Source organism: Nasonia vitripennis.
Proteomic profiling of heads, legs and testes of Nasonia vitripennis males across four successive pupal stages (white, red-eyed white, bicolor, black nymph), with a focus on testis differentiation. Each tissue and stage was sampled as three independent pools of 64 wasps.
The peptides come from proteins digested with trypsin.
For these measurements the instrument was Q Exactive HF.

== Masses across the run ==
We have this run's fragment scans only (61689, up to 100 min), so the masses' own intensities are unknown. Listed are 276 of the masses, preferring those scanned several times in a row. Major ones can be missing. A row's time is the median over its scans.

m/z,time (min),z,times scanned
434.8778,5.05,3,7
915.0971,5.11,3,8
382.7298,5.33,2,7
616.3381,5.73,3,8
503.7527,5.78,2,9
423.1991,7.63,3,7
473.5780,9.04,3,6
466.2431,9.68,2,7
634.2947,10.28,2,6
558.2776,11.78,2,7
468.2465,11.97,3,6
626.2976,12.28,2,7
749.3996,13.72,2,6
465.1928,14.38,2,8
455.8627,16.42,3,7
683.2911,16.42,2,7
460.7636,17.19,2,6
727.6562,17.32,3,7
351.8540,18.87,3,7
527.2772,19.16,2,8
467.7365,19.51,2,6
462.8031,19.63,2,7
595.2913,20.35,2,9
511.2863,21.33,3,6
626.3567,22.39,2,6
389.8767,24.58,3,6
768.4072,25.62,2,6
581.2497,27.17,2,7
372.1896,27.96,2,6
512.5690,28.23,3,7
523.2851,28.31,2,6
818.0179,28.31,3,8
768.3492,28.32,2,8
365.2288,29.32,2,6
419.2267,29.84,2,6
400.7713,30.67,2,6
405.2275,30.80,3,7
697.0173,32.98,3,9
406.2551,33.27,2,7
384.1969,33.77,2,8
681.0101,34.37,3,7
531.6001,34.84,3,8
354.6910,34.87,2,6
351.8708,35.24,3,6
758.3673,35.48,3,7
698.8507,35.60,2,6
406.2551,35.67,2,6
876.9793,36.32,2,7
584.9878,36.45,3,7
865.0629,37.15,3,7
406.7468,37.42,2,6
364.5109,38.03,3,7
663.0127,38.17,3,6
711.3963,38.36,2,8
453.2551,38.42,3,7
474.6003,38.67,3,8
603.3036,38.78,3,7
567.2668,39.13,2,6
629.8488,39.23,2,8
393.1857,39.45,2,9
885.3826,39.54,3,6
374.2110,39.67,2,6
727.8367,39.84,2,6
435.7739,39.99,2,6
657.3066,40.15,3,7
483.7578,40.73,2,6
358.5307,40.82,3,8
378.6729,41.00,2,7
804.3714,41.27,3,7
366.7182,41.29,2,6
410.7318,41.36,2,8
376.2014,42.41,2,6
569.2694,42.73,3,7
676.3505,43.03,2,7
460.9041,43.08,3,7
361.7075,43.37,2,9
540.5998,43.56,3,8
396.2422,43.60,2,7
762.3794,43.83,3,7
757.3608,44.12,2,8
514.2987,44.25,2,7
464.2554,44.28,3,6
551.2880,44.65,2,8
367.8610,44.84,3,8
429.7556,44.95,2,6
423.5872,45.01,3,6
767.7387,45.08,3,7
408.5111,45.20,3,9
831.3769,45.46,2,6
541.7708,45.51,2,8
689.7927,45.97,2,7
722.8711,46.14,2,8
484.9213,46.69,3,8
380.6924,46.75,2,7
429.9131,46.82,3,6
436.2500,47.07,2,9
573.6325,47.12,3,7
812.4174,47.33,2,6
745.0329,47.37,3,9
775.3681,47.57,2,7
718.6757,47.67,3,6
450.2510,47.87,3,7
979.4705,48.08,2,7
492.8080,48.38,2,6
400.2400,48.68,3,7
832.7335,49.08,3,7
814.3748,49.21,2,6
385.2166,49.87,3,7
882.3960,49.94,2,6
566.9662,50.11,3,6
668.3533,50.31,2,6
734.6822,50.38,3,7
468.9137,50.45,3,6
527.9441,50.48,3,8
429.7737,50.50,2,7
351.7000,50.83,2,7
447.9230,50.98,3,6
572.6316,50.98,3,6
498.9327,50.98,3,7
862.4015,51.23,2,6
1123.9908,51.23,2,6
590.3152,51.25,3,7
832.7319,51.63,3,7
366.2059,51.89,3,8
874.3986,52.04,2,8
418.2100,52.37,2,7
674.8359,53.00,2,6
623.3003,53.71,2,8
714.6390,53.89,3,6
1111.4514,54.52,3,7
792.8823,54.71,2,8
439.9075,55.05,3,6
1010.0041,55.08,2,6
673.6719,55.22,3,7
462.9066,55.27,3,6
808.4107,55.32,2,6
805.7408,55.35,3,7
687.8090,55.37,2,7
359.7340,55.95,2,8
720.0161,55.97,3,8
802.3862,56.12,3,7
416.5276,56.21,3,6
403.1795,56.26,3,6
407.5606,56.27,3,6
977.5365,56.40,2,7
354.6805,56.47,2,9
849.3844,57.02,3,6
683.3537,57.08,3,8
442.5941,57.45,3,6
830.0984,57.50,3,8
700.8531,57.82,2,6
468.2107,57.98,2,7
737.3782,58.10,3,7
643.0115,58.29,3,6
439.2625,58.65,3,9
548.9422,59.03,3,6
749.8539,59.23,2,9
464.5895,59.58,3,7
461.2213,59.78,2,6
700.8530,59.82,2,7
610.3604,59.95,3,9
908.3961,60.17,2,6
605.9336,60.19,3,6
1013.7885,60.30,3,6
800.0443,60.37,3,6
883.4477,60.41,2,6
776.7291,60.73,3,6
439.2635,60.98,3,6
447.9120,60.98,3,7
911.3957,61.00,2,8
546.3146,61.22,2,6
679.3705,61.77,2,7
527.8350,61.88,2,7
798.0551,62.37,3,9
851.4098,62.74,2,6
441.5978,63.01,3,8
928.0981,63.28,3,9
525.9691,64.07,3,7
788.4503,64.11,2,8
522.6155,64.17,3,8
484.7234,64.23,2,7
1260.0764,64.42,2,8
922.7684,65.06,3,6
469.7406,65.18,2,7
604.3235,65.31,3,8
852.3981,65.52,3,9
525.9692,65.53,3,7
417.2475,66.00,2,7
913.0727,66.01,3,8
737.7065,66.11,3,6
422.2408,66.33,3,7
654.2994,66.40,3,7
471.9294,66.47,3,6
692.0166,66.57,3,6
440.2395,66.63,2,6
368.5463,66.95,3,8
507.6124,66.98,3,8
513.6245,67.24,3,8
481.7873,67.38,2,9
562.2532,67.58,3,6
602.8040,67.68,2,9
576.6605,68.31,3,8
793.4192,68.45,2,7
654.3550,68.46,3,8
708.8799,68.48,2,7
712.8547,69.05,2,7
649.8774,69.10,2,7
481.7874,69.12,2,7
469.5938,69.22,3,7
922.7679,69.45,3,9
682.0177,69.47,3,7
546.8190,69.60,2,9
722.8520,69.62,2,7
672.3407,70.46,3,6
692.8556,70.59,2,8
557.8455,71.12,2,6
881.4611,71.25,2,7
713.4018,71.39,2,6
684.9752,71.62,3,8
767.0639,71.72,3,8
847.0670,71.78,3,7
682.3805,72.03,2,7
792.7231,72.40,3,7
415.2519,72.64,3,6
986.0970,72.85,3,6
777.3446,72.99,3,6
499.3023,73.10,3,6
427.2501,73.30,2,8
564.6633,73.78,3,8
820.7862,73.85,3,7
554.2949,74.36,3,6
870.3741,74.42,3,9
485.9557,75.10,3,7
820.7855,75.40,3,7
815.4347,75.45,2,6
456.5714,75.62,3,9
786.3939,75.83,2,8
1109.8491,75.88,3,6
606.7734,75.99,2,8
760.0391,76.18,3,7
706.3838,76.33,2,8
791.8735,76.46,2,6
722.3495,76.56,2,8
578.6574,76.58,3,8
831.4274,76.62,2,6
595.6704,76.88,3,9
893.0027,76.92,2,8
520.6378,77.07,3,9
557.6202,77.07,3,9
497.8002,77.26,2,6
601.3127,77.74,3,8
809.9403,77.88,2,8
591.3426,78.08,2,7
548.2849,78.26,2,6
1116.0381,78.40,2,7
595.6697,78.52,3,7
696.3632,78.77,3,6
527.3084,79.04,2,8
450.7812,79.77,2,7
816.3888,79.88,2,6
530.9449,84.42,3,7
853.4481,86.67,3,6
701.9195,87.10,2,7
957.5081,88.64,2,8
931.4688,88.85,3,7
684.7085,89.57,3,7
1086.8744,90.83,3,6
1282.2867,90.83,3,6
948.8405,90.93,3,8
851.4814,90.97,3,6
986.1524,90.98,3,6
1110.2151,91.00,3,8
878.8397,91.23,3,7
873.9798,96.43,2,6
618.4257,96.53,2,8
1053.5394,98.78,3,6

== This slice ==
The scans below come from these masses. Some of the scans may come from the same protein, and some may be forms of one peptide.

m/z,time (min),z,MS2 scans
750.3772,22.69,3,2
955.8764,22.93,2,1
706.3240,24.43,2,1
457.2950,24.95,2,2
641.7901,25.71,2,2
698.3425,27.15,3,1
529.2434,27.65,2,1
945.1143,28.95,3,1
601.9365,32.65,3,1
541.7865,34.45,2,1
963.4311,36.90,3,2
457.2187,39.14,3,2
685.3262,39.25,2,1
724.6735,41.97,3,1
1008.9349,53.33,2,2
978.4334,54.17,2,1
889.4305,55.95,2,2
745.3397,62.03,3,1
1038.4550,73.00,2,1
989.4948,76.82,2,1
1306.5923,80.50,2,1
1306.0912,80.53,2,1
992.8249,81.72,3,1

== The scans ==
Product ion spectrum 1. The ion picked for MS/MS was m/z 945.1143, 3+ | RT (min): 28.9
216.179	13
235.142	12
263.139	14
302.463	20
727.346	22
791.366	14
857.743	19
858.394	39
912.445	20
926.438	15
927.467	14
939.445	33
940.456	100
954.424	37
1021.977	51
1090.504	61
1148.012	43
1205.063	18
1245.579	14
Assignment: YVYIDHYGPC(+57.02)HEQTRPAVSKPC(+57.02)R
Assignment confidence: low
Other possibilities: none found
Peaks accounted for: 940.456: y16^2+; 1021.977: y17^2+; 1090.504: y18^2+; 1148.012: y19^2+; 263.139: b2; 791.366: b6; 954.424: b7; 235.142: a2; 926.438: a7; 939.445: parent-NH3^3+

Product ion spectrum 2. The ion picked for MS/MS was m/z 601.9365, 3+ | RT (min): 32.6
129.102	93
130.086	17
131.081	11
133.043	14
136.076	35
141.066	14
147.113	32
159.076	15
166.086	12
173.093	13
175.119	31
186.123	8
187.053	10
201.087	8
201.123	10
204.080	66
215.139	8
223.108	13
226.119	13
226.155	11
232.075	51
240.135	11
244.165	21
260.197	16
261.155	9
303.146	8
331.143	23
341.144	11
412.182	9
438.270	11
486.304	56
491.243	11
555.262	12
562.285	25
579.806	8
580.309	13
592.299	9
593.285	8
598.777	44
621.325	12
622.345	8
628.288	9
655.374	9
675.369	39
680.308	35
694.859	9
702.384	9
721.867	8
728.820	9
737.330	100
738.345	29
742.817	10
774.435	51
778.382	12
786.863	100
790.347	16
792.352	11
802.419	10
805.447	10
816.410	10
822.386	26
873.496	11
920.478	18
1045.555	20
Assignment: C(+57.02)AVNYSYRPVC(+57.02)GSDR
Assignment confidence: very high
Other possibilities: none found
Peaks accounted for: 175.119: y1; 790.347: y7; 555.262: y9^2+; 598.777: y10^2+; 680.308: y11^2+; 737.330: y12^2+; 786.863: y13^2+; 822.386: y14^2+; 232.075: b2; 331.143: b3; 728.820: y12-NH3^2+; 133.043: a1; 204.080: a2; 303.146: a3; 136.076: imm(Y)

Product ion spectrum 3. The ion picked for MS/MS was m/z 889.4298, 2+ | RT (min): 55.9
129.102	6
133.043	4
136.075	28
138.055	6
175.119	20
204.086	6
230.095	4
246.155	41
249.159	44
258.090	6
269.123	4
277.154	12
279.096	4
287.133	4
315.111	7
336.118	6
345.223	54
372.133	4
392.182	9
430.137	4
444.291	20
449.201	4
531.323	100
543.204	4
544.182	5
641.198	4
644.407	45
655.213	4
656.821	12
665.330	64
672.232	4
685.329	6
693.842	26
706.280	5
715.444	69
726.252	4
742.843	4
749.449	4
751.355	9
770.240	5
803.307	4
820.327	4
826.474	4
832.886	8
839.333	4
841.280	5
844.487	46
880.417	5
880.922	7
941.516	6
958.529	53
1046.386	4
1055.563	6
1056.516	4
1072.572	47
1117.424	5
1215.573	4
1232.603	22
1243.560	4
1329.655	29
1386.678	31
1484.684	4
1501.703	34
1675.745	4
Assignment: LYDGPC(+57.02)NNEAISVVAR
Assignment confidence: very high
Other possibilities: none found
Peaks accounted for: 175.119: y1; 246.155: y2; 345.223: y3; 444.291: y4; 531.323: y5; 644.407: y6; 715.444: y7; 844.487: y8; 958.529: y9; 1072.572: y10; 1232.603: y11; 1329.655: y12; 665.330: y12^2+; 1386.678: y13; 693.842: y13^2+; 1501.703: y14; 751.355: y14^2+; 832.886: y15^2+; 277.154: b2; 392.182: b3; 449.201: b4; 706.280: b6; 820.327: b7; 826.474: y8-H2O; 1215.573: y11-NH3; 656.821: y12-NH3^2+; 685.329: y13-NH3^2+; 1484.684: y14-NH3; 742.843: y14-NH3^2+; 803.307: b7-NH3; 1046.386: b9-NH3; 1117.424: b10-NH3; 249.159: a2; 880.417: parent-H2O^2+; 880.922: parent-NH3^2+; 230.095: internal PC(+57.02)-CO; 258.090: internal PC(+57.02); 279.096: internal YD; 315.111: internal GPC(+57.02); 336.118: internal YDG; 372.133: internal PC(+57.02)N; 430.137: internal DGPC(+57.02); 133.043: imm(C(cam)); 136.075: imm(Y)

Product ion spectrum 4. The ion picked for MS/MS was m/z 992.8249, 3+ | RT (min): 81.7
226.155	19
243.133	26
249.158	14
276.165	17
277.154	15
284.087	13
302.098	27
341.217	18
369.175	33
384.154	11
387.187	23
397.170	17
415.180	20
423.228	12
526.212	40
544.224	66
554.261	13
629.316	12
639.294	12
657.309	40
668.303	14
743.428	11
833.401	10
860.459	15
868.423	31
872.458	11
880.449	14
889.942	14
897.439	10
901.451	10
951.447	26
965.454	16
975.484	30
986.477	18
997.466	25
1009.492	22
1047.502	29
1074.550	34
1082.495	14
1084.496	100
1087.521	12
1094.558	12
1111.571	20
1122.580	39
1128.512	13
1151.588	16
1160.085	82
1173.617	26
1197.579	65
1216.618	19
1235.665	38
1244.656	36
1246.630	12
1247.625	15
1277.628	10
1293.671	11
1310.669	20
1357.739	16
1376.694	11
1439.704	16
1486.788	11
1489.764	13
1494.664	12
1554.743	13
Assignment: EGDLEIPKPDKAQDELLSESLNMFEK with an M+1 precursor
Assignment confidence: very high
Other possibilities: none found
Peaks accounted for: 423.228: y3; 554.261: y4; 668.303: y5; 868.423: y7; 997.466: y8; 1084.496: y9; 1197.579: y10; 1310.669: y11; 1439.704: y12; 1554.743: y13; 1047.502: y18^2+; 1111.571: y19^2+; 1160.085: y20^2+; 1216.618: y21^2+; 302.098: b3; 415.180: b4; 544.224: b5; 657.309: b6; 1293.671: b12; 833.401: b15^2+; 889.942: b16^2+; 284.087: b3-H2O; 397.170: b4-H2O; 526.212: b5-H2O; 639.294: b6-H2O; 387.187: a4; 629.316: a6; 986.477: parent-H2O^3+; 226.155: internal PK; 243.133: internal LE

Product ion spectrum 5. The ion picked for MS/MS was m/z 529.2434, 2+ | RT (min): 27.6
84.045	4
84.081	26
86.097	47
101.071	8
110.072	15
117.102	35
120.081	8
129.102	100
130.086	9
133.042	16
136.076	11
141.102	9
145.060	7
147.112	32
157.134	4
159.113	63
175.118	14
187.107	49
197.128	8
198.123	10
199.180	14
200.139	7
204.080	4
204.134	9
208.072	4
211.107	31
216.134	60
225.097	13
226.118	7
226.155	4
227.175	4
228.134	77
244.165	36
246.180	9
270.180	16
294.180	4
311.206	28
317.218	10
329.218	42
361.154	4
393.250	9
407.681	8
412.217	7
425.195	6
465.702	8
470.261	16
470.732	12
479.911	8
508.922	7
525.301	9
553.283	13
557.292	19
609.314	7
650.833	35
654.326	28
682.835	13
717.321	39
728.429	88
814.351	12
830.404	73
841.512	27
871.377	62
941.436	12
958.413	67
Assignment: VSGC(+57.02)TC(+57.02)FVK
Assignment confidence: very high
Other possibilities: none found
Peaks accounted for: 147.112: y1; 246.180: y2; 393.250: y3; 553.283: y4; 654.326: y5; 814.351: y6; 407.681: y6^2+; 871.377: y7; 958.413: y8; 187.107: b2; 129.102: y1-H2O; 130.086: y1-NH3; 226.118: b3-H2O; 159.113: a2; 216.134: a3; 84.081: imm(K-NH3); 120.081: imm(F); 133.042: imm(C(cam))
Further peaks fit a co-eluting peptide: VQIC(+57.02)SPEPK [z=2] - 228.134: b2; 244.165: y2; 470.261: y4; 557.292: y5; 717.321: y6; 830.404: y7

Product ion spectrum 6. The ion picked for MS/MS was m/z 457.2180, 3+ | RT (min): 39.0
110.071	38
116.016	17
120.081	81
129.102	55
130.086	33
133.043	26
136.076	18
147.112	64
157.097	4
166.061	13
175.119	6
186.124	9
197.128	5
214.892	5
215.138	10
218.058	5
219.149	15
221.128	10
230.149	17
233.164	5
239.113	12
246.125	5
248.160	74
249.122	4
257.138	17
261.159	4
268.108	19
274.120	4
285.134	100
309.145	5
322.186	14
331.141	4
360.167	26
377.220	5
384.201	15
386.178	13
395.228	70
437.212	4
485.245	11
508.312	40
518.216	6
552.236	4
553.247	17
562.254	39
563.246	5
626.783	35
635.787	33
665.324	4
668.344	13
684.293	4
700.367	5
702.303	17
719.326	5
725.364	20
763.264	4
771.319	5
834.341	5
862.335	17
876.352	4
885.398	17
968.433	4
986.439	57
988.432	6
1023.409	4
Assignment: VFHTC(+57.02)GC(+57.02)IFTK
Assignment confidence: very high
Other possibilities: none found
Peaks accounted for: 147.112: y1; 248.160: y2; 395.228: y3; 508.312: y4; 668.344: y5; 725.364: y6; 885.398: y7; 986.439: y8; 562.254: y9^2+; 635.787: y10^2+; 384.201: b3; 485.245: b4; 702.303: b6; 862.335: b7; 129.102: y1-H2O; 130.086: y1-NH3; 230.149: y2-H2O; 377.220: y3-H2O; 968.433: y8-H2O; 553.247: y9-H2O^2+; 626.783: y10-H2O^2+; 684.293: b6-H2O; 219.149: a2; 834.341: a7; 218.058: internal C(+57.02)G; 221.128: internal FT-CO; 233.164: internal IF-CO; 239.113: internal HT; 246.125: internal C(+57.02)I-CO; 249.122: internal FT; 257.138: internal FH-CO; 261.159: internal IF; 274.120: internal C(+57.02)I; 285.134: internal FH; 331.141: internal GC(+57.02)I; 110.071: imm(H); 120.081: imm(F); 133.043: imm(C(cam))

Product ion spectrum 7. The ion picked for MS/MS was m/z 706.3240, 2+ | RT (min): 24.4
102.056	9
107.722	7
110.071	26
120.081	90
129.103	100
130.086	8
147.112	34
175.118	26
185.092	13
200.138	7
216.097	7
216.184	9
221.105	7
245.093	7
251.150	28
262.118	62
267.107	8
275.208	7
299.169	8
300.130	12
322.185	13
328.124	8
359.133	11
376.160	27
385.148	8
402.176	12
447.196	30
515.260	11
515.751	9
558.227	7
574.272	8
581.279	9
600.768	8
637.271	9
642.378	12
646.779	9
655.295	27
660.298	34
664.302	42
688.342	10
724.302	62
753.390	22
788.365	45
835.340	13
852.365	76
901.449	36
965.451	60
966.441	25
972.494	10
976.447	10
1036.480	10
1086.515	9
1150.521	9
Assignment: FNNALQSSM(+15.99)NNR
Assignment confidence: very high
Other possibilities: none found
Peaks accounted for: 175.118: y1; 637.271: y5; 724.302: y6; 852.365: y7; 965.451: y8; 1036.480: y9; 1150.521: y10; 262.118: b2; 376.160: b3; 447.196: b4; 688.342: b6; 788.365: y7-CH4SO; 835.340: y7-NH3; 901.449: y8-CH4SO; 245.093: b2-NH3; 359.133: b3-NH3; 216.097: internal QS; 299.169: internal NAL; 300.130: internal NNA; 120.081: imm(F)

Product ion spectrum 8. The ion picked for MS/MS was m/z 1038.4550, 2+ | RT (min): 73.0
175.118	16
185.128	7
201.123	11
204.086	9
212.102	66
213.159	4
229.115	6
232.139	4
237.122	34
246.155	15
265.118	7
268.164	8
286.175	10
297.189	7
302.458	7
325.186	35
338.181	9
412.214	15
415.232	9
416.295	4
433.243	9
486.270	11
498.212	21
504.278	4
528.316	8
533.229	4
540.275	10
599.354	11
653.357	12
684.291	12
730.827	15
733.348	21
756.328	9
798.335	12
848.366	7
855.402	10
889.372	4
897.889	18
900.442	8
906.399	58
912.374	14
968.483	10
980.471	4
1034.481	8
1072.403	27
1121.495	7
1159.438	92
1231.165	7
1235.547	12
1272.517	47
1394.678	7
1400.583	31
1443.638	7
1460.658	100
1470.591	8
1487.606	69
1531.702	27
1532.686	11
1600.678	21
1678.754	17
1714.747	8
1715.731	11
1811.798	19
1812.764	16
Assignment: TYPNLSQLSC(+57.02)NNWC(+57.02)YR
Assignment confidence: very high
Other possibilities: none found
Peaks accounted for: 175.118: y1; 338.181: y2; 498.212: y3; 684.291: y4; 798.335: y5; 912.374: y6; 1072.403: y7; 1159.438: y8; 1272.517: y9; 1400.583: y10; 1487.606: y11; 1600.678: y12; 1714.747: y13; 1811.798: y14; 906.399: y14^2+; 265.118: b2; 1470.591: y11-NH3; 897.889: y14-NH3^2+; 900.442: b8-NH3; 237.122: a2; 201.123: internal LS; 212.102: internal PN; 325.186: internal PNL; 540.275: internal PNLSQ; 653.357: internal PNLSQL

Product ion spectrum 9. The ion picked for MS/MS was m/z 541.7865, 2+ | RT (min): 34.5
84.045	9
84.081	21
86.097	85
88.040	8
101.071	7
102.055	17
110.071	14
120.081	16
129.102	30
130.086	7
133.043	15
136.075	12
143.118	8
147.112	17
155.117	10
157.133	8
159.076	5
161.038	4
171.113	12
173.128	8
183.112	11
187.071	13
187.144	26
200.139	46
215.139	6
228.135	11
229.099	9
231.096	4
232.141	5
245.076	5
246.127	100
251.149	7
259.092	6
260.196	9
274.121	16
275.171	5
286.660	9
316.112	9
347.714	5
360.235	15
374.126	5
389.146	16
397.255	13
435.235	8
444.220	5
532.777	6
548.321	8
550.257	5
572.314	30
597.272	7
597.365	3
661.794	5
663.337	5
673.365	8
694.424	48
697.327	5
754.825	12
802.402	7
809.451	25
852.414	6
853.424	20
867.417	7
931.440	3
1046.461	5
Assignment: C(+57.02)IDPSIHIK
Assignment confidence: very high
Other possibilities: none found
Peaks accounted for: 147.112: y1; 260.196: y2; 397.255: y3; 597.365: y5; 694.424: y6; 347.714: y6^2+; 809.451: y7; 274.121: b2; 389.146: b3; 129.102: y1-H2O; 130.086: y1-NH3; 133.043: a1; 246.127: a2; 532.777: parent-H2O^2+; 251.149: internal IH; 435.235: internal PSIH; 548.321: internal PSIHI; 84.081: imm(K-NH3); 86.097: imm(L/I); 88.040: imm(D); 110.071: imm(H)
Further peaks fit a co-eluting peptide: LGEEFDEETPDGRK [z=3] - 171.113: b2; 360.235: y3; 572.314: y5; 673.365: y6; 802.402: y7; 931.440: y8

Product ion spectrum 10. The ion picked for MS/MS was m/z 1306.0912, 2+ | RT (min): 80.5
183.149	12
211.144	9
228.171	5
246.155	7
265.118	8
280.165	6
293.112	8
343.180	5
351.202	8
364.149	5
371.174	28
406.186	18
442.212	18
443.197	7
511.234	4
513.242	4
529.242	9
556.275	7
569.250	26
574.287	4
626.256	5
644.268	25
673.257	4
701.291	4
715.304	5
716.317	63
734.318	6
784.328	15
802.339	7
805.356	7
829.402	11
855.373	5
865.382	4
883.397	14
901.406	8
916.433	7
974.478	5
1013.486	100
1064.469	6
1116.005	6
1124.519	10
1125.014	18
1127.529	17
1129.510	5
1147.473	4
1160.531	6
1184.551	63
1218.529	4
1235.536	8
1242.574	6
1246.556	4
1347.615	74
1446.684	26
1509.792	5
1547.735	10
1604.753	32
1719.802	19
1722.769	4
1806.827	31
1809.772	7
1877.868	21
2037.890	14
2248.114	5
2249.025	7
Assignment: EYAPLC(+57.02)ASDGTVYGNPSIFYC(+57.02)AR
Assignment confidence: high
Other possibilities: none found
Peaks accounted for: 246.155: y2; 406.186: y3; 569.250: y4; 716.317: y5; 829.402: y6; 916.433: y7; 1013.486: y8; 1127.529: y9; 1184.551: y10; 1347.615: y11; 1446.684: y12; 1547.735: y13; 1604.753: y14; 1806.827: y16; 2037.890: y18; 1124.519: y20^2+; 293.112: b2; 364.149: b3; 574.287: b5; 734.318: b6; 805.356: b7; 1116.005: y20-NH3^2+; 443.197: b4-H2O; 556.275: b5-H2O; 1147.473: b11-H2O; 265.118: a2; 183.149: internal PL-CO; 211.144: internal PL; 371.174: internal PLC(+57.02); 442.212: internal APLC(+57.02); 529.242: internal PLC(+57.02)AS; 644.268: internal PLC(+57.02)ASD; 1125.014: y20^2+ iso1

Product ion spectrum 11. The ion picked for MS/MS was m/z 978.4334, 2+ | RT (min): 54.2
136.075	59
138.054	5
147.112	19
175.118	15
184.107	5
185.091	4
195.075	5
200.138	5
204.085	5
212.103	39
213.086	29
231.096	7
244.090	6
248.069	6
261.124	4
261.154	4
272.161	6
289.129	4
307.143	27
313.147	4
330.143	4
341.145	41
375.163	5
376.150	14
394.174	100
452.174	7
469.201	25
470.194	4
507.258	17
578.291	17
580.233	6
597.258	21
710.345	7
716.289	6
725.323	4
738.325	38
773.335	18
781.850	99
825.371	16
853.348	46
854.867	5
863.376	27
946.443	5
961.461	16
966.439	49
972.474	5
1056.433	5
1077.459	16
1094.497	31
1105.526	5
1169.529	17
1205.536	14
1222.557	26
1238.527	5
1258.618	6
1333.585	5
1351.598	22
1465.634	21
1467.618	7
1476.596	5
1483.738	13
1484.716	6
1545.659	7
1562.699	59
Assignment: ETYPNEQQLDC(+57.02)AISC(+57.02)K
Assignment confidence: high
Other possibilities: none found
Peaks accounted for: 147.112: y1; 307.143: y2; 394.174: y3; 507.258: y4; 578.291: y5; 738.325: y6; 853.348: y7; 966.439: y8; 1094.497: y9; 1222.557: y10; 1351.598: y11; 1465.634: y12; 781.850: y13^2+; 863.376: y14^2+; 231.096: b2; 1562.699: b13; 1077.459: y9-NH3; 1205.536: y10-NH3; 1333.585: y11-H2O; 773.335: y13-NH3^2+; 854.867: y14-NH3^2+; 213.086: b2-H2O; 376.150: b3-H2O; 716.289: b6-H2O; 1545.659: b13-NH3; 184.107: internal PN-CO; 212.103: internal PN; 244.090: internal NE; 248.069: internal SC(+57.02); 261.124: internal YP; 272.161: internal AIS; 341.145: internal PNE; 375.163: internal YPN; 469.201: internal PNEQ; 597.258: internal PNEQQ; 710.345: internal PNEQQL; 136.075: imm(Y)

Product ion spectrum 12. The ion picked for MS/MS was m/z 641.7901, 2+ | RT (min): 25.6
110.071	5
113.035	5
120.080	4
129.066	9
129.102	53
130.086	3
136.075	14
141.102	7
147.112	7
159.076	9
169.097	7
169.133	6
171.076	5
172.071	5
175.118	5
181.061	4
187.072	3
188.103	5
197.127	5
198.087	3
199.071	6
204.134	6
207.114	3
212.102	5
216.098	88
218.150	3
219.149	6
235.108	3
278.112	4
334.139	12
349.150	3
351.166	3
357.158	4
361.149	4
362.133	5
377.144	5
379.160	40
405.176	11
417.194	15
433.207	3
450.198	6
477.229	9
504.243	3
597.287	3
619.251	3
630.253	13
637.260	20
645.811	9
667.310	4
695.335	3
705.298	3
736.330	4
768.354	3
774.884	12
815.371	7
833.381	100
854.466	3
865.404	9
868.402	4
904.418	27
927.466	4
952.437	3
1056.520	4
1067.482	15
Assignment: TNYAPVC(+57.02)GTDGK
Assignment confidence: very high
Other possibilities: none found
Peaks accounted for: 147.112: y1; 204.134: y2; 477.229: y5; 637.260: y6; 736.330: y7; 833.381: y8; 417.194: y8^2+; 904.418: y9; 1067.482: y10; 216.098: b2; 379.160: b3; 450.198: b4; 129.102: y1-H2O; 130.086: y1-NH3; 619.251: y6-H2O; 815.371: y8-H2O; 198.087: b2-H2O; 199.071: b2-NH3; 361.149: b3-H2O; 362.133: b3-NH3; 188.103: a2; 351.166: a3; 141.102: internal AP-CO; 159.076: internal GT; 169.097: internal AP; 169.133: internal PV-CO; 197.127: internal PV; 207.114: internal YA-CO; 235.108: internal YA; 278.112: internal NY; 349.150: internal NYA; 357.158: internal PVC(+57.02); 630.253: internal PVC(+57.02)GTD; 136.075: imm(Y)

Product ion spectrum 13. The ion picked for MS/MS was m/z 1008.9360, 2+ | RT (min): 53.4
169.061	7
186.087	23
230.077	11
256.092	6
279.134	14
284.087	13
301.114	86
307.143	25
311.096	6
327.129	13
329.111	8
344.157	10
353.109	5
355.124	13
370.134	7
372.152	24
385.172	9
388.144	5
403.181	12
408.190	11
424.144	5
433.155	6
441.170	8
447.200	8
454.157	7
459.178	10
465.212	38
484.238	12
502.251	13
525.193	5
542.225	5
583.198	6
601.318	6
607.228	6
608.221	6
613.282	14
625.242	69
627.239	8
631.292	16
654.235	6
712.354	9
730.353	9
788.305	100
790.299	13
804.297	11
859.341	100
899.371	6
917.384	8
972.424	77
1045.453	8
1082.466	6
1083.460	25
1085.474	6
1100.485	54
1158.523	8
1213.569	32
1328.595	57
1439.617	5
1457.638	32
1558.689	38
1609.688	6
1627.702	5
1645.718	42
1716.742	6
Assignment: ANDASTEDLQLAYC(+57.02)GTC(+57.02)K
Assignment confidence: very high
Other possibilities: none found
Peaks accounted for: 307.143: y2; 408.190: y3; 465.212: y4; 625.242: y5; 788.305: y6; 859.341: y7; 972.424: y8; 1100.485: y9; 1213.569: y10; 1328.595: y11; 1457.638: y12; 1558.689: y13; 1645.718: y14; 1716.742: y15; 186.087: b2; 301.114: b3; 372.152: b4; 459.178: b5; 804.297: b8; 917.384: b9; 1158.523: b11; 1609.688: b15; 447.200: y4-H2O; 607.228: y5-H2O; 608.221: y5-NH3; 1082.466: y9-H2O; 1083.460: y9-NH3; 1439.617: y12-H2O; 1627.702: y14-H2O; 169.061: b2-NH3; 284.087: b3-NH3; 355.124: b4-NH3; 441.170: b5-H2O; 542.225: b6-H2O; 899.371: b9-H2O; 344.157: a4; 230.077: internal ND; 388.144: internal NDAS; 433.155: internal STED

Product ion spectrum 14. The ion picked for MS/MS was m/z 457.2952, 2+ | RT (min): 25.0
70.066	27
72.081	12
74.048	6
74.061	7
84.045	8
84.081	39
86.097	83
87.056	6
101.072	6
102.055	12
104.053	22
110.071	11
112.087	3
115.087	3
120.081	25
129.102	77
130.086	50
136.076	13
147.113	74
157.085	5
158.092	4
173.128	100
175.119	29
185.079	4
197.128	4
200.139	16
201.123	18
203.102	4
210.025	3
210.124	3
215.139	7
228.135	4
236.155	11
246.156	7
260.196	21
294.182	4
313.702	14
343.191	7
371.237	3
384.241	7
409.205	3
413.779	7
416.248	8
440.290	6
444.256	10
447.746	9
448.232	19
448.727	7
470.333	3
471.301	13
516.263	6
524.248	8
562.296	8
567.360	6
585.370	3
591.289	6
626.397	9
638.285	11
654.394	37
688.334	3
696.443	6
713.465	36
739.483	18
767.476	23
Assignment: SLSRPLLK
Assignment confidence: very high
Other possibilities: none found
Peaks accounted for: 147.113: y1; 260.196: y2; 470.333: y4; 713.465: y6; 413.779: y7^2+; 201.123: b2; 444.256: b4; 654.394: b6; 767.476: b7; 384.241: b7^2+; 129.102: y1-H2O; 130.086: y1-NH3; 696.443: y6-NH3; 173.128: a2; 626.397: a6; 739.483: a7; 70.066: imm(P); 84.081: imm(K-NH3); 86.097: imm(L/I); 112.087: imm(R-NH3)

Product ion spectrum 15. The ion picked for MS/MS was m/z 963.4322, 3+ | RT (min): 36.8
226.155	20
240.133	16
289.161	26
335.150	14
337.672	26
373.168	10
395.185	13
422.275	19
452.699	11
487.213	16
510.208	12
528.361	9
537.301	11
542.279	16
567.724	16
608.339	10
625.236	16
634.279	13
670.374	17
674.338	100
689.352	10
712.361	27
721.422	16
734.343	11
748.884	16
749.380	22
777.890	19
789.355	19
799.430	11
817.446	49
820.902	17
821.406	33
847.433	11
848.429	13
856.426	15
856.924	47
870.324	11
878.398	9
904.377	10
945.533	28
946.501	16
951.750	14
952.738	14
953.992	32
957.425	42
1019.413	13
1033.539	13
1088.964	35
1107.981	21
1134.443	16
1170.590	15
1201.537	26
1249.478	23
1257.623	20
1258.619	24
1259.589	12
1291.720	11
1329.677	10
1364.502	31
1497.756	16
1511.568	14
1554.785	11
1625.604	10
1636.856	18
Assignment: EKDNPKPLNINNFDDDDDDPNKC(+57.02)R
Assignment confidence: very high
Other possibilities: none found
Peaks accounted for: 335.150: y2; 674.338: y5; 337.672: y5^2+; 789.355: y6; 395.185: y6^2+; 904.377: y7; 452.699: y7^2+; 1019.413: y8; 510.208: y8^2+; 1134.443: y9; 567.724: y9^2+; 1249.478: y10; 625.236: y10^2+; 1364.502: y11; 1511.568: y12; 1625.604: y13; 870.324: y14^2+; 1088.964: y18^2+; 1201.537: y20^2+; 373.168: b3; 487.213: b4; 712.361: b6; 689.352: b12^2+; 1107.981: b19^2+; 240.133: b2-H2O; 957.425: parent-H2O^3+; 226.155: internal PK

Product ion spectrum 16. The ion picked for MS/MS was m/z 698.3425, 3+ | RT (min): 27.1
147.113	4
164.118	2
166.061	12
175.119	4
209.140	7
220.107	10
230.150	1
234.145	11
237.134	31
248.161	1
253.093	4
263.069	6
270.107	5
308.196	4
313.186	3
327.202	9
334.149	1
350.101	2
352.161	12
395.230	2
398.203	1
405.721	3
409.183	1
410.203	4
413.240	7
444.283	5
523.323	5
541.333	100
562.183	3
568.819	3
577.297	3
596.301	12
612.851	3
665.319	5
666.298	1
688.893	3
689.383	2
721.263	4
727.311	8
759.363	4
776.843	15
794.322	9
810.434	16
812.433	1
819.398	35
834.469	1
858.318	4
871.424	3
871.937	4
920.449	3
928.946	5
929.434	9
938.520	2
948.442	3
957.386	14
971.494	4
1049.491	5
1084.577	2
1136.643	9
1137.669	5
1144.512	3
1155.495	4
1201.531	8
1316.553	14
Assignment: VHDGPC(+57.02)QYPTKPGDPPISK
Assignment confidence: very high
Other possibilities: none found
Peaks accounted for: 147.113: y1; 234.145: y2; 444.283: y4; 541.333: y5; 810.434: y8; 405.721: y8^2+; 568.819: y11^2+; 871.424: y16^2+; 928.946: y17^2+; 665.319: y18^3+; 237.134: b2; 352.161: b3; 409.183: b4; 794.322: b7; 957.386: b8; 1155.495: b10; 776.843: b14^2+; 523.323: y5-H2O; 334.149: b3-H2O; 209.140: a2; 230.150: internal TK; 253.093: internal HD; 270.107: internal DGP; 308.196: internal PPI; 327.202: internal PTK; 395.230: internal PPIS; 398.203: internal KPGD; 577.297: internal PGDPPI; 596.301: internal PTKPGD

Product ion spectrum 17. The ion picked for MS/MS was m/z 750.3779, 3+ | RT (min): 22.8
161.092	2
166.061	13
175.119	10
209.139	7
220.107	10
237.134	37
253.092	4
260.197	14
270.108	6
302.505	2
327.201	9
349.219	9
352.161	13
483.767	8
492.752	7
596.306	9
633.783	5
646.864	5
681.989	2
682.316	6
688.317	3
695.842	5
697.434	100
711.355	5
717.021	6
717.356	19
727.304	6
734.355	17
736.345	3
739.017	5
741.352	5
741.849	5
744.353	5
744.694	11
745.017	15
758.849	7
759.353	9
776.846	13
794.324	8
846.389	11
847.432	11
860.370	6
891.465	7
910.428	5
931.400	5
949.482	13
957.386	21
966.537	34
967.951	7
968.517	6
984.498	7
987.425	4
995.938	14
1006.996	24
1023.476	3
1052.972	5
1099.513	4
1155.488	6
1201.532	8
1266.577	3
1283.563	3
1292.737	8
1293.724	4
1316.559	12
Against scan 16, the neutral mass is about 156.11 Da heavier. Shared peaks include that scan's b2, b3, b7, b8, b10 and b14^2+. Shifted by that mass, divided by the ion's charge: that scan's y5 to 697.434 (y6 here), y8 to 966.537 (y9 here), y8^2+ to 483.767 (y9^2+ here), y11^2+ to 646.864 (y12^2+ here), y16^2+ to 949.482 (y17^2+ here).
Assignment: VHDGPC(+57.02)QYPTKPGDPPISKR
Assignment confidence: high
Other possibilities: none found
Peaks accounted for: 175.119: y1; 697.434: y6; 349.219: y6^2+; 966.537: y9; 483.767: y9^2+; 1292.737: y12; 646.864: y12^2+; 949.482: y17^2+; 1006.996: y18^2+; 717.356: y19^3+; 237.134: b2; 352.161: b3; 794.324: b7; 957.386: b8; 1155.488: b10; 776.846: b14^2+; 633.783: b11-NH3^2+; 209.139: a2; 744.694: parent-NH3^3+; 253.092: internal HD; 270.108: internal DGP; 327.201: internal PTK; 596.306: internal PTKPGD

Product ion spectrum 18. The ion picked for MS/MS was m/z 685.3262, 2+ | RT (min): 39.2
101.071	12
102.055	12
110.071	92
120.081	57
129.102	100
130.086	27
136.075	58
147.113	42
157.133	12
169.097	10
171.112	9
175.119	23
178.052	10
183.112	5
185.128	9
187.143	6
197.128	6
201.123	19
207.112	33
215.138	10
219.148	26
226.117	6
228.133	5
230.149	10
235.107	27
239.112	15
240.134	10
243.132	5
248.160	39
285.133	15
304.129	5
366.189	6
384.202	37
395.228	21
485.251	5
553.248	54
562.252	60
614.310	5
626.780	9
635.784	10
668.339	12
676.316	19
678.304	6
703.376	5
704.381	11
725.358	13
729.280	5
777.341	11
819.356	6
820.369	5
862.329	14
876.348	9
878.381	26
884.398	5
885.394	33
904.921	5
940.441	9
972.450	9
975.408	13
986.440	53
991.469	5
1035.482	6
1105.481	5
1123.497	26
The same neutral mass as scan 6, at another charge and at about the same time. Recurring here: that scan's y2, y3, y5, y6, y7, y8, y9^2+ and y10^2+.
Assignment: VFHTC(+57.02)GC(+57.02)IFTK
Assignment confidence: very high
Other possibilities: none found
Peaks accounted for: 147.113: y1; 248.160: y2; 395.228: y3; 668.339: y5; 725.358: y6; 885.394: y7; 986.440: y8; 1123.497: y9; 562.252: y9^2+; 635.784: y10^2+; 384.202: b3; 485.251: b4; 862.329: b7; 975.408: b8; 129.102: y1-H2O; 130.086: y1-NH3; 230.149: y2-H2O; 1105.481: y9-H2O; 553.248: y9-H2O^2+; 626.780: y10-H2O^2+; 366.189: b3-H2O; 219.148: a2; 676.316: parent-H2O^2+; 239.112: internal HT; 285.133: internal FH; 110.071: imm(H); 120.081: imm(F)

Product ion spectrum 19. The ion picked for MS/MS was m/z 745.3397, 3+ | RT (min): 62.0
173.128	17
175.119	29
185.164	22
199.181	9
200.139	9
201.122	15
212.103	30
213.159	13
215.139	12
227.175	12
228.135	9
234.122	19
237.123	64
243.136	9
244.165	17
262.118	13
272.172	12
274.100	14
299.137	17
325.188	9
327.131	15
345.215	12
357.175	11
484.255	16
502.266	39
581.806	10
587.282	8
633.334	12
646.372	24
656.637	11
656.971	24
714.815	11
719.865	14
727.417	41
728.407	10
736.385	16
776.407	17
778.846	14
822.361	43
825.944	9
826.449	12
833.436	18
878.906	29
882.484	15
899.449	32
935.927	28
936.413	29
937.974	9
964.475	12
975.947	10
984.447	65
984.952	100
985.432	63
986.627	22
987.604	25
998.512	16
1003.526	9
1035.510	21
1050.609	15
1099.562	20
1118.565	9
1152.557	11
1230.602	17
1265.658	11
Assignment: TYPNLSQLSC(+57.02)NNWC(+57.02)YRR with an M+2 precursor
Assignment confidence: moderate
Other possibilities: TYPN(+0.98)LSQLSC(+57.02)NNWC(+57.02)YRR with an M+1 precursor - very low
The 1 Da shift has two readings: isotope or deamidation.
Peaks accounted for (first sequence): 175.119: y1; 714.815: y10^2+; 778.846: y11^2+; 822.361: y12^2+; 878.906: y13^2+; 935.927: y14^2+; 984.447: y15^2+; 656.637: y15^3+; 975.947: y15-NH3^2+; 237.123: a2; 325.188: internal PNL; 656.971: y15^3+ iso1; 984.952: y15^2+ iso1

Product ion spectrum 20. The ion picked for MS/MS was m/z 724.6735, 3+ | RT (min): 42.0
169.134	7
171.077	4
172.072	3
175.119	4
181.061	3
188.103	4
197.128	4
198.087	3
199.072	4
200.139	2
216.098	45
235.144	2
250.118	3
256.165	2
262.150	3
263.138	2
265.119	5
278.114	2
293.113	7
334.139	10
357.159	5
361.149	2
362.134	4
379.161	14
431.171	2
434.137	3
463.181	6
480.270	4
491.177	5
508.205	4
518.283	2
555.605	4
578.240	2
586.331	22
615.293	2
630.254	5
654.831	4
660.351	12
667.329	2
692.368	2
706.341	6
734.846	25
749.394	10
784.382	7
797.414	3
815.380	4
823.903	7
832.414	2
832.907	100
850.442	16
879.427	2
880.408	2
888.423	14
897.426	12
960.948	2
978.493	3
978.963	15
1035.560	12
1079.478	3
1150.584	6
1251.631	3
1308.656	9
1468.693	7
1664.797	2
Assignment: TNYEPVC(+57.02)GTDGKTYPNLSR
Assignment confidence: very high
Other possibilities: none found
Peaks accounted for: 175.119: y1; 262.150: y2; 586.331: y5; 749.394: y6; 850.442: y7; 1035.560: y9; 518.283: y9^2+; 1150.584: y10; 1251.631: y11; 1308.656: y12; 654.831: y12^2+; 1468.693: y13; 734.846: y13^2+; 784.382: y14^2+; 1664.797: y15; 832.907: y15^2+; 897.426: y16^2+; 978.963: y17^2+; 216.098: b2; 379.161: b3; 508.205: b4; 823.903: y15-H2O^2+; 888.423: y16-H2O^2+; 198.087: b2-H2O; 199.072: b2-NH3; 361.149: b3-H2O; 362.134: b3-NH3; 491.177: b4-NH3; 188.103: a2; 169.134: internal PV-CO; 197.128: internal PV; 250.118: internal NY-CO; 265.119: internal TY; 278.114: internal NY; 293.113: internal YE; 357.159: internal PVC(+57.02); 434.137: internal C(+57.02)GTD; 630.254: internal PVC(+57.02)GTD

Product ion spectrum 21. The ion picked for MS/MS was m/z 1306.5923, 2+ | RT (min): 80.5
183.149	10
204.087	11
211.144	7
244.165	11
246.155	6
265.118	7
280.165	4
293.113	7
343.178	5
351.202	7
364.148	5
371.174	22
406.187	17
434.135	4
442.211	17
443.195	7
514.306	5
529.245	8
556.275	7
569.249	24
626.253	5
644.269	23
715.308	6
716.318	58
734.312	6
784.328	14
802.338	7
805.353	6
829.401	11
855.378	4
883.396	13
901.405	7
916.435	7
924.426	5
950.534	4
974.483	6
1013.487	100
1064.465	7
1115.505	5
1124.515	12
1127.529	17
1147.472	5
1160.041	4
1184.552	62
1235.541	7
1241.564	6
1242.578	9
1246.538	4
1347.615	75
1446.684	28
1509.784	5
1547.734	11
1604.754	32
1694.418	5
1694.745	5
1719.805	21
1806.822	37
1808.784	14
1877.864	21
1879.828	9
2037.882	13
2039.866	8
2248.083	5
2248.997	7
Assignment: EYAPLC(+57.02)ASDGTVYGNPSIFYC(+57.02)AR with an M+1 precursor
Assignment confidence: very high
Other possibilities: none found
Peaks accounted for: 246.155: y2; 406.187: y3; 569.249: y4; 716.318: y5; 829.401: y6; 916.435: y7; 1013.487: y8; 1127.529: y9; 1184.552: y10; 1347.615: y11; 1446.684: y12; 1547.734: y13; 1604.754: y14; 1806.822: y16; 1877.864: y17; 2037.882: y18; 1124.515: y20^2+; 1160.041: y21^2+; 1241.564: y22^2+; 293.113: b2; 364.148: b3; 734.312: b6; 805.353: b7; 1115.505: y20-H2O^2+; 443.195: b4-H2O; 556.275: b5-H2O; 1147.472: b11-H2O; 1246.538: b12-H2O; 265.118: a2; 183.149: internal PL-CO; 211.144: internal PL; 371.174: internal PLC(+57.02); 434.135: internal C(+57.02)ASD; 442.211: internal APLC(+57.02); 529.245: internal PLC(+57.02)AS; 644.269: internal PLC(+57.02)ASD

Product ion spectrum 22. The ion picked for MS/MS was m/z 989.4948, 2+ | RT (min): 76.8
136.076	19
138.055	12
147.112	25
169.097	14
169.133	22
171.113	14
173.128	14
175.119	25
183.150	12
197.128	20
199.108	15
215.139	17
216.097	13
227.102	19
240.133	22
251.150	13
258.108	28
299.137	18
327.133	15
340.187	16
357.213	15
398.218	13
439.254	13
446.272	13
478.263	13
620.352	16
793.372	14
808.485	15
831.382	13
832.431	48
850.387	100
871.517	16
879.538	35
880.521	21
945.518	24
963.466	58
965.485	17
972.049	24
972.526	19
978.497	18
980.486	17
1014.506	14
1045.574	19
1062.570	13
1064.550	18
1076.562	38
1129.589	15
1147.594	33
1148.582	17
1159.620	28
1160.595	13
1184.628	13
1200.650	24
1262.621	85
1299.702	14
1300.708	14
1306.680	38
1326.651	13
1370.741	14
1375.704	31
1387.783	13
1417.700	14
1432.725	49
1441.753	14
Assignment: VSGSSQGIDALLGC(+57.02)NC(+57.02)LVK
Assignment confidence: very high
Other possibilities: none found
Peaks accounted for: 147.112: y1; 793.372: y6; 850.387: y7; 963.466: y8; 1076.562: y9; 1147.594: y10; 1262.621: y11; 1375.704: y12; 1432.725: y13; 831.382: b9; 169.097: b2-H2O; 980.486: parent-H2O^2+

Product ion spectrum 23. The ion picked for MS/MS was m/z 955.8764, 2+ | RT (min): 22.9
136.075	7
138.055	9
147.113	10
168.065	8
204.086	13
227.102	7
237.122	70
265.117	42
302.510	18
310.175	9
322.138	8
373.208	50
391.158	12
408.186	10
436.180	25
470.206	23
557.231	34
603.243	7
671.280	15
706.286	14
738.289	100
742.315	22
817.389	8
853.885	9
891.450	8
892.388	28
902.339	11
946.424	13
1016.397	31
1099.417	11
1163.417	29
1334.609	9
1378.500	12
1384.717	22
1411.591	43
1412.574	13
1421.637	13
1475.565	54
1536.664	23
Assignment: TYGNPSQM(+15.99)NC(+57.02)ANSC(+57.02)YK
Assignment confidence: very high
Other possibilities: none found
Peaks accounted for: 147.113: y1; 310.175: y2; 470.206: y3; 557.231: y4; 671.280: y5; 742.315: y6; 902.339: y7; 1016.397: y8; 1163.417: y9; 1378.500: y11; 1475.565: y12; 738.289: y12^2+; 265.117: b2; 322.138: b3; 436.180: b4; 706.286: y12-CH4SO^2+; 603.243: b6-NH3; 237.122: a2; 408.186: a4; 136.075: imm(Y)

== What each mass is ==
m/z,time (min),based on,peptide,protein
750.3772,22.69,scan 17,VHDGPC(+57.02)QYPTKPGDPPISKR,Kazal-like domain-containing protein (A0A7M7QMC3)
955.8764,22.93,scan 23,TYGNPSQM(+15.99)NC(+57.02)ANSC(+57.02)YK,Kazal-like domain-containing protein (A0A7M7QMC3)
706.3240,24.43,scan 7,FNNALQSSM(+15.99)NNR,Kazal-like domain-containing protein (A0A7M7QMC3)
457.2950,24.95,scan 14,SLSRPLLK,Kazal-like domain-containing protein (A0A7M7QMC3)
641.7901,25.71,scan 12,TNYAPVC(+57.02)GTDGK,Kazal-like domain-containing protein (A0A7M7QMC3)
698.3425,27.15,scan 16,VHDGPC(+57.02)QYPTKPGDPPISK,Kazal-like domain-containing protein (A0A7M7QMC3)
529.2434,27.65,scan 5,VSGC(+57.02)TC(+57.02)FVK,Kazal-like domain-containing protein (A0A7M7QMC3)
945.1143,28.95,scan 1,YVYIDHYGPC(+57.02)HEQTRPAVSKPC(+57.02)R (uncertain),"Kazal-like domain-containing protein (A0A7M7QMC3), if the peptide is right"
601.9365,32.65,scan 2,C(+57.02)AVNYSYRPVC(+57.02)GSDR,Kazal-like domain-containing protein (A0A7M7QMC3)
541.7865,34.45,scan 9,C(+57.02)IDPSIHIK,Kazal-like domain-containing protein (A0A7M7QMC3)
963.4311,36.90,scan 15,EKDNPKPLNINNFDDDDDDPNKC(+57.02)R,Kazal-like domain-containing protein (A0A7M7QMC3)
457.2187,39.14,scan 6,VFHTC(+57.02)GC(+57.02)IFTK,Kazal-like domain-containing protein (A0A7M7QMC3)
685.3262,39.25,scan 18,VFHTC(+57.02)GC(+57.02)IFTK,Kazal-like domain-containing protein (A0A7M7QMC3)
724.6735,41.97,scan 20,TNYEPVC(+57.02)GTDGKTYPNLSR,Kazal-like domain-containing protein (A0A7M7QMC3)
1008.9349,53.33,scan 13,ANDASTEDLQLAYC(+57.02)GTC(+57.02)K,Kazal-like domain-containing protein (A0A7M7QMC3)
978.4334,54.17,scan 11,ETYPNEQQLDC(+57.02)AISC(+57.02)K,Kazal-like domain-containing protein (A0A7M7QMC3)
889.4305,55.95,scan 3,LYDGPC(+57.02)NNEAISVVAR,Kazal-like domain-containing protein (A0A7M7QMC3)
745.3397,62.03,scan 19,TYPNLSQLSC(+57.02)NNWC(+57.02)YRR with an M+2 precursor (uncertain),Kazal-like domain-containing protein (A0A7M7QMC3)
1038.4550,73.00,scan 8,TYPNLSQLSC(+57.02)NNWC(+57.02)YR,Kazal-like domain-containing protein (A0A7M7QMC3)
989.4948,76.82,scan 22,VSGSSQGIDALLGC(+57.02)NC(+57.02)LVK,Kazal-like domain-containing protein (A0A7M7QMC3)
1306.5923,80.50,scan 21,EYAPLC(+57.02)ASDGTVYGNPSIFYC(+57.02)AR with an M+1 precursor,Kazal-like domain-containing protein (A0A7M7QMC3)
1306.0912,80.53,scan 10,EYAPLC(+57.02)ASDGTVYGNPSIFYC(+57.02)AR,Kazal-like domain-containing protein (A0A7M7QMC3)
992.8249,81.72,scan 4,EGDLEIPKPDKAQDELLSESLNMFEK with an M+1 precursor,Kazal-like domain-containing protein (A0A7M7QMC3)

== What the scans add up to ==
- Scans 2, 3, 4, 5, 6, 7, 8, 9, 10, 11, 12, 13, 14, 15, 16, 17, 18, 19, 20, 21, 22 and 23: 20 peptides of Kazal-like domain-containing protein (A0A7M7QMC3). These scans cover residues 393-426, 463-470, 504-547, 579-587, 594-617, 680-727, 751-781, 847-866, 885-900, 906-921 and 928-967 of its 1241 residues. Scan 1 may belong here too.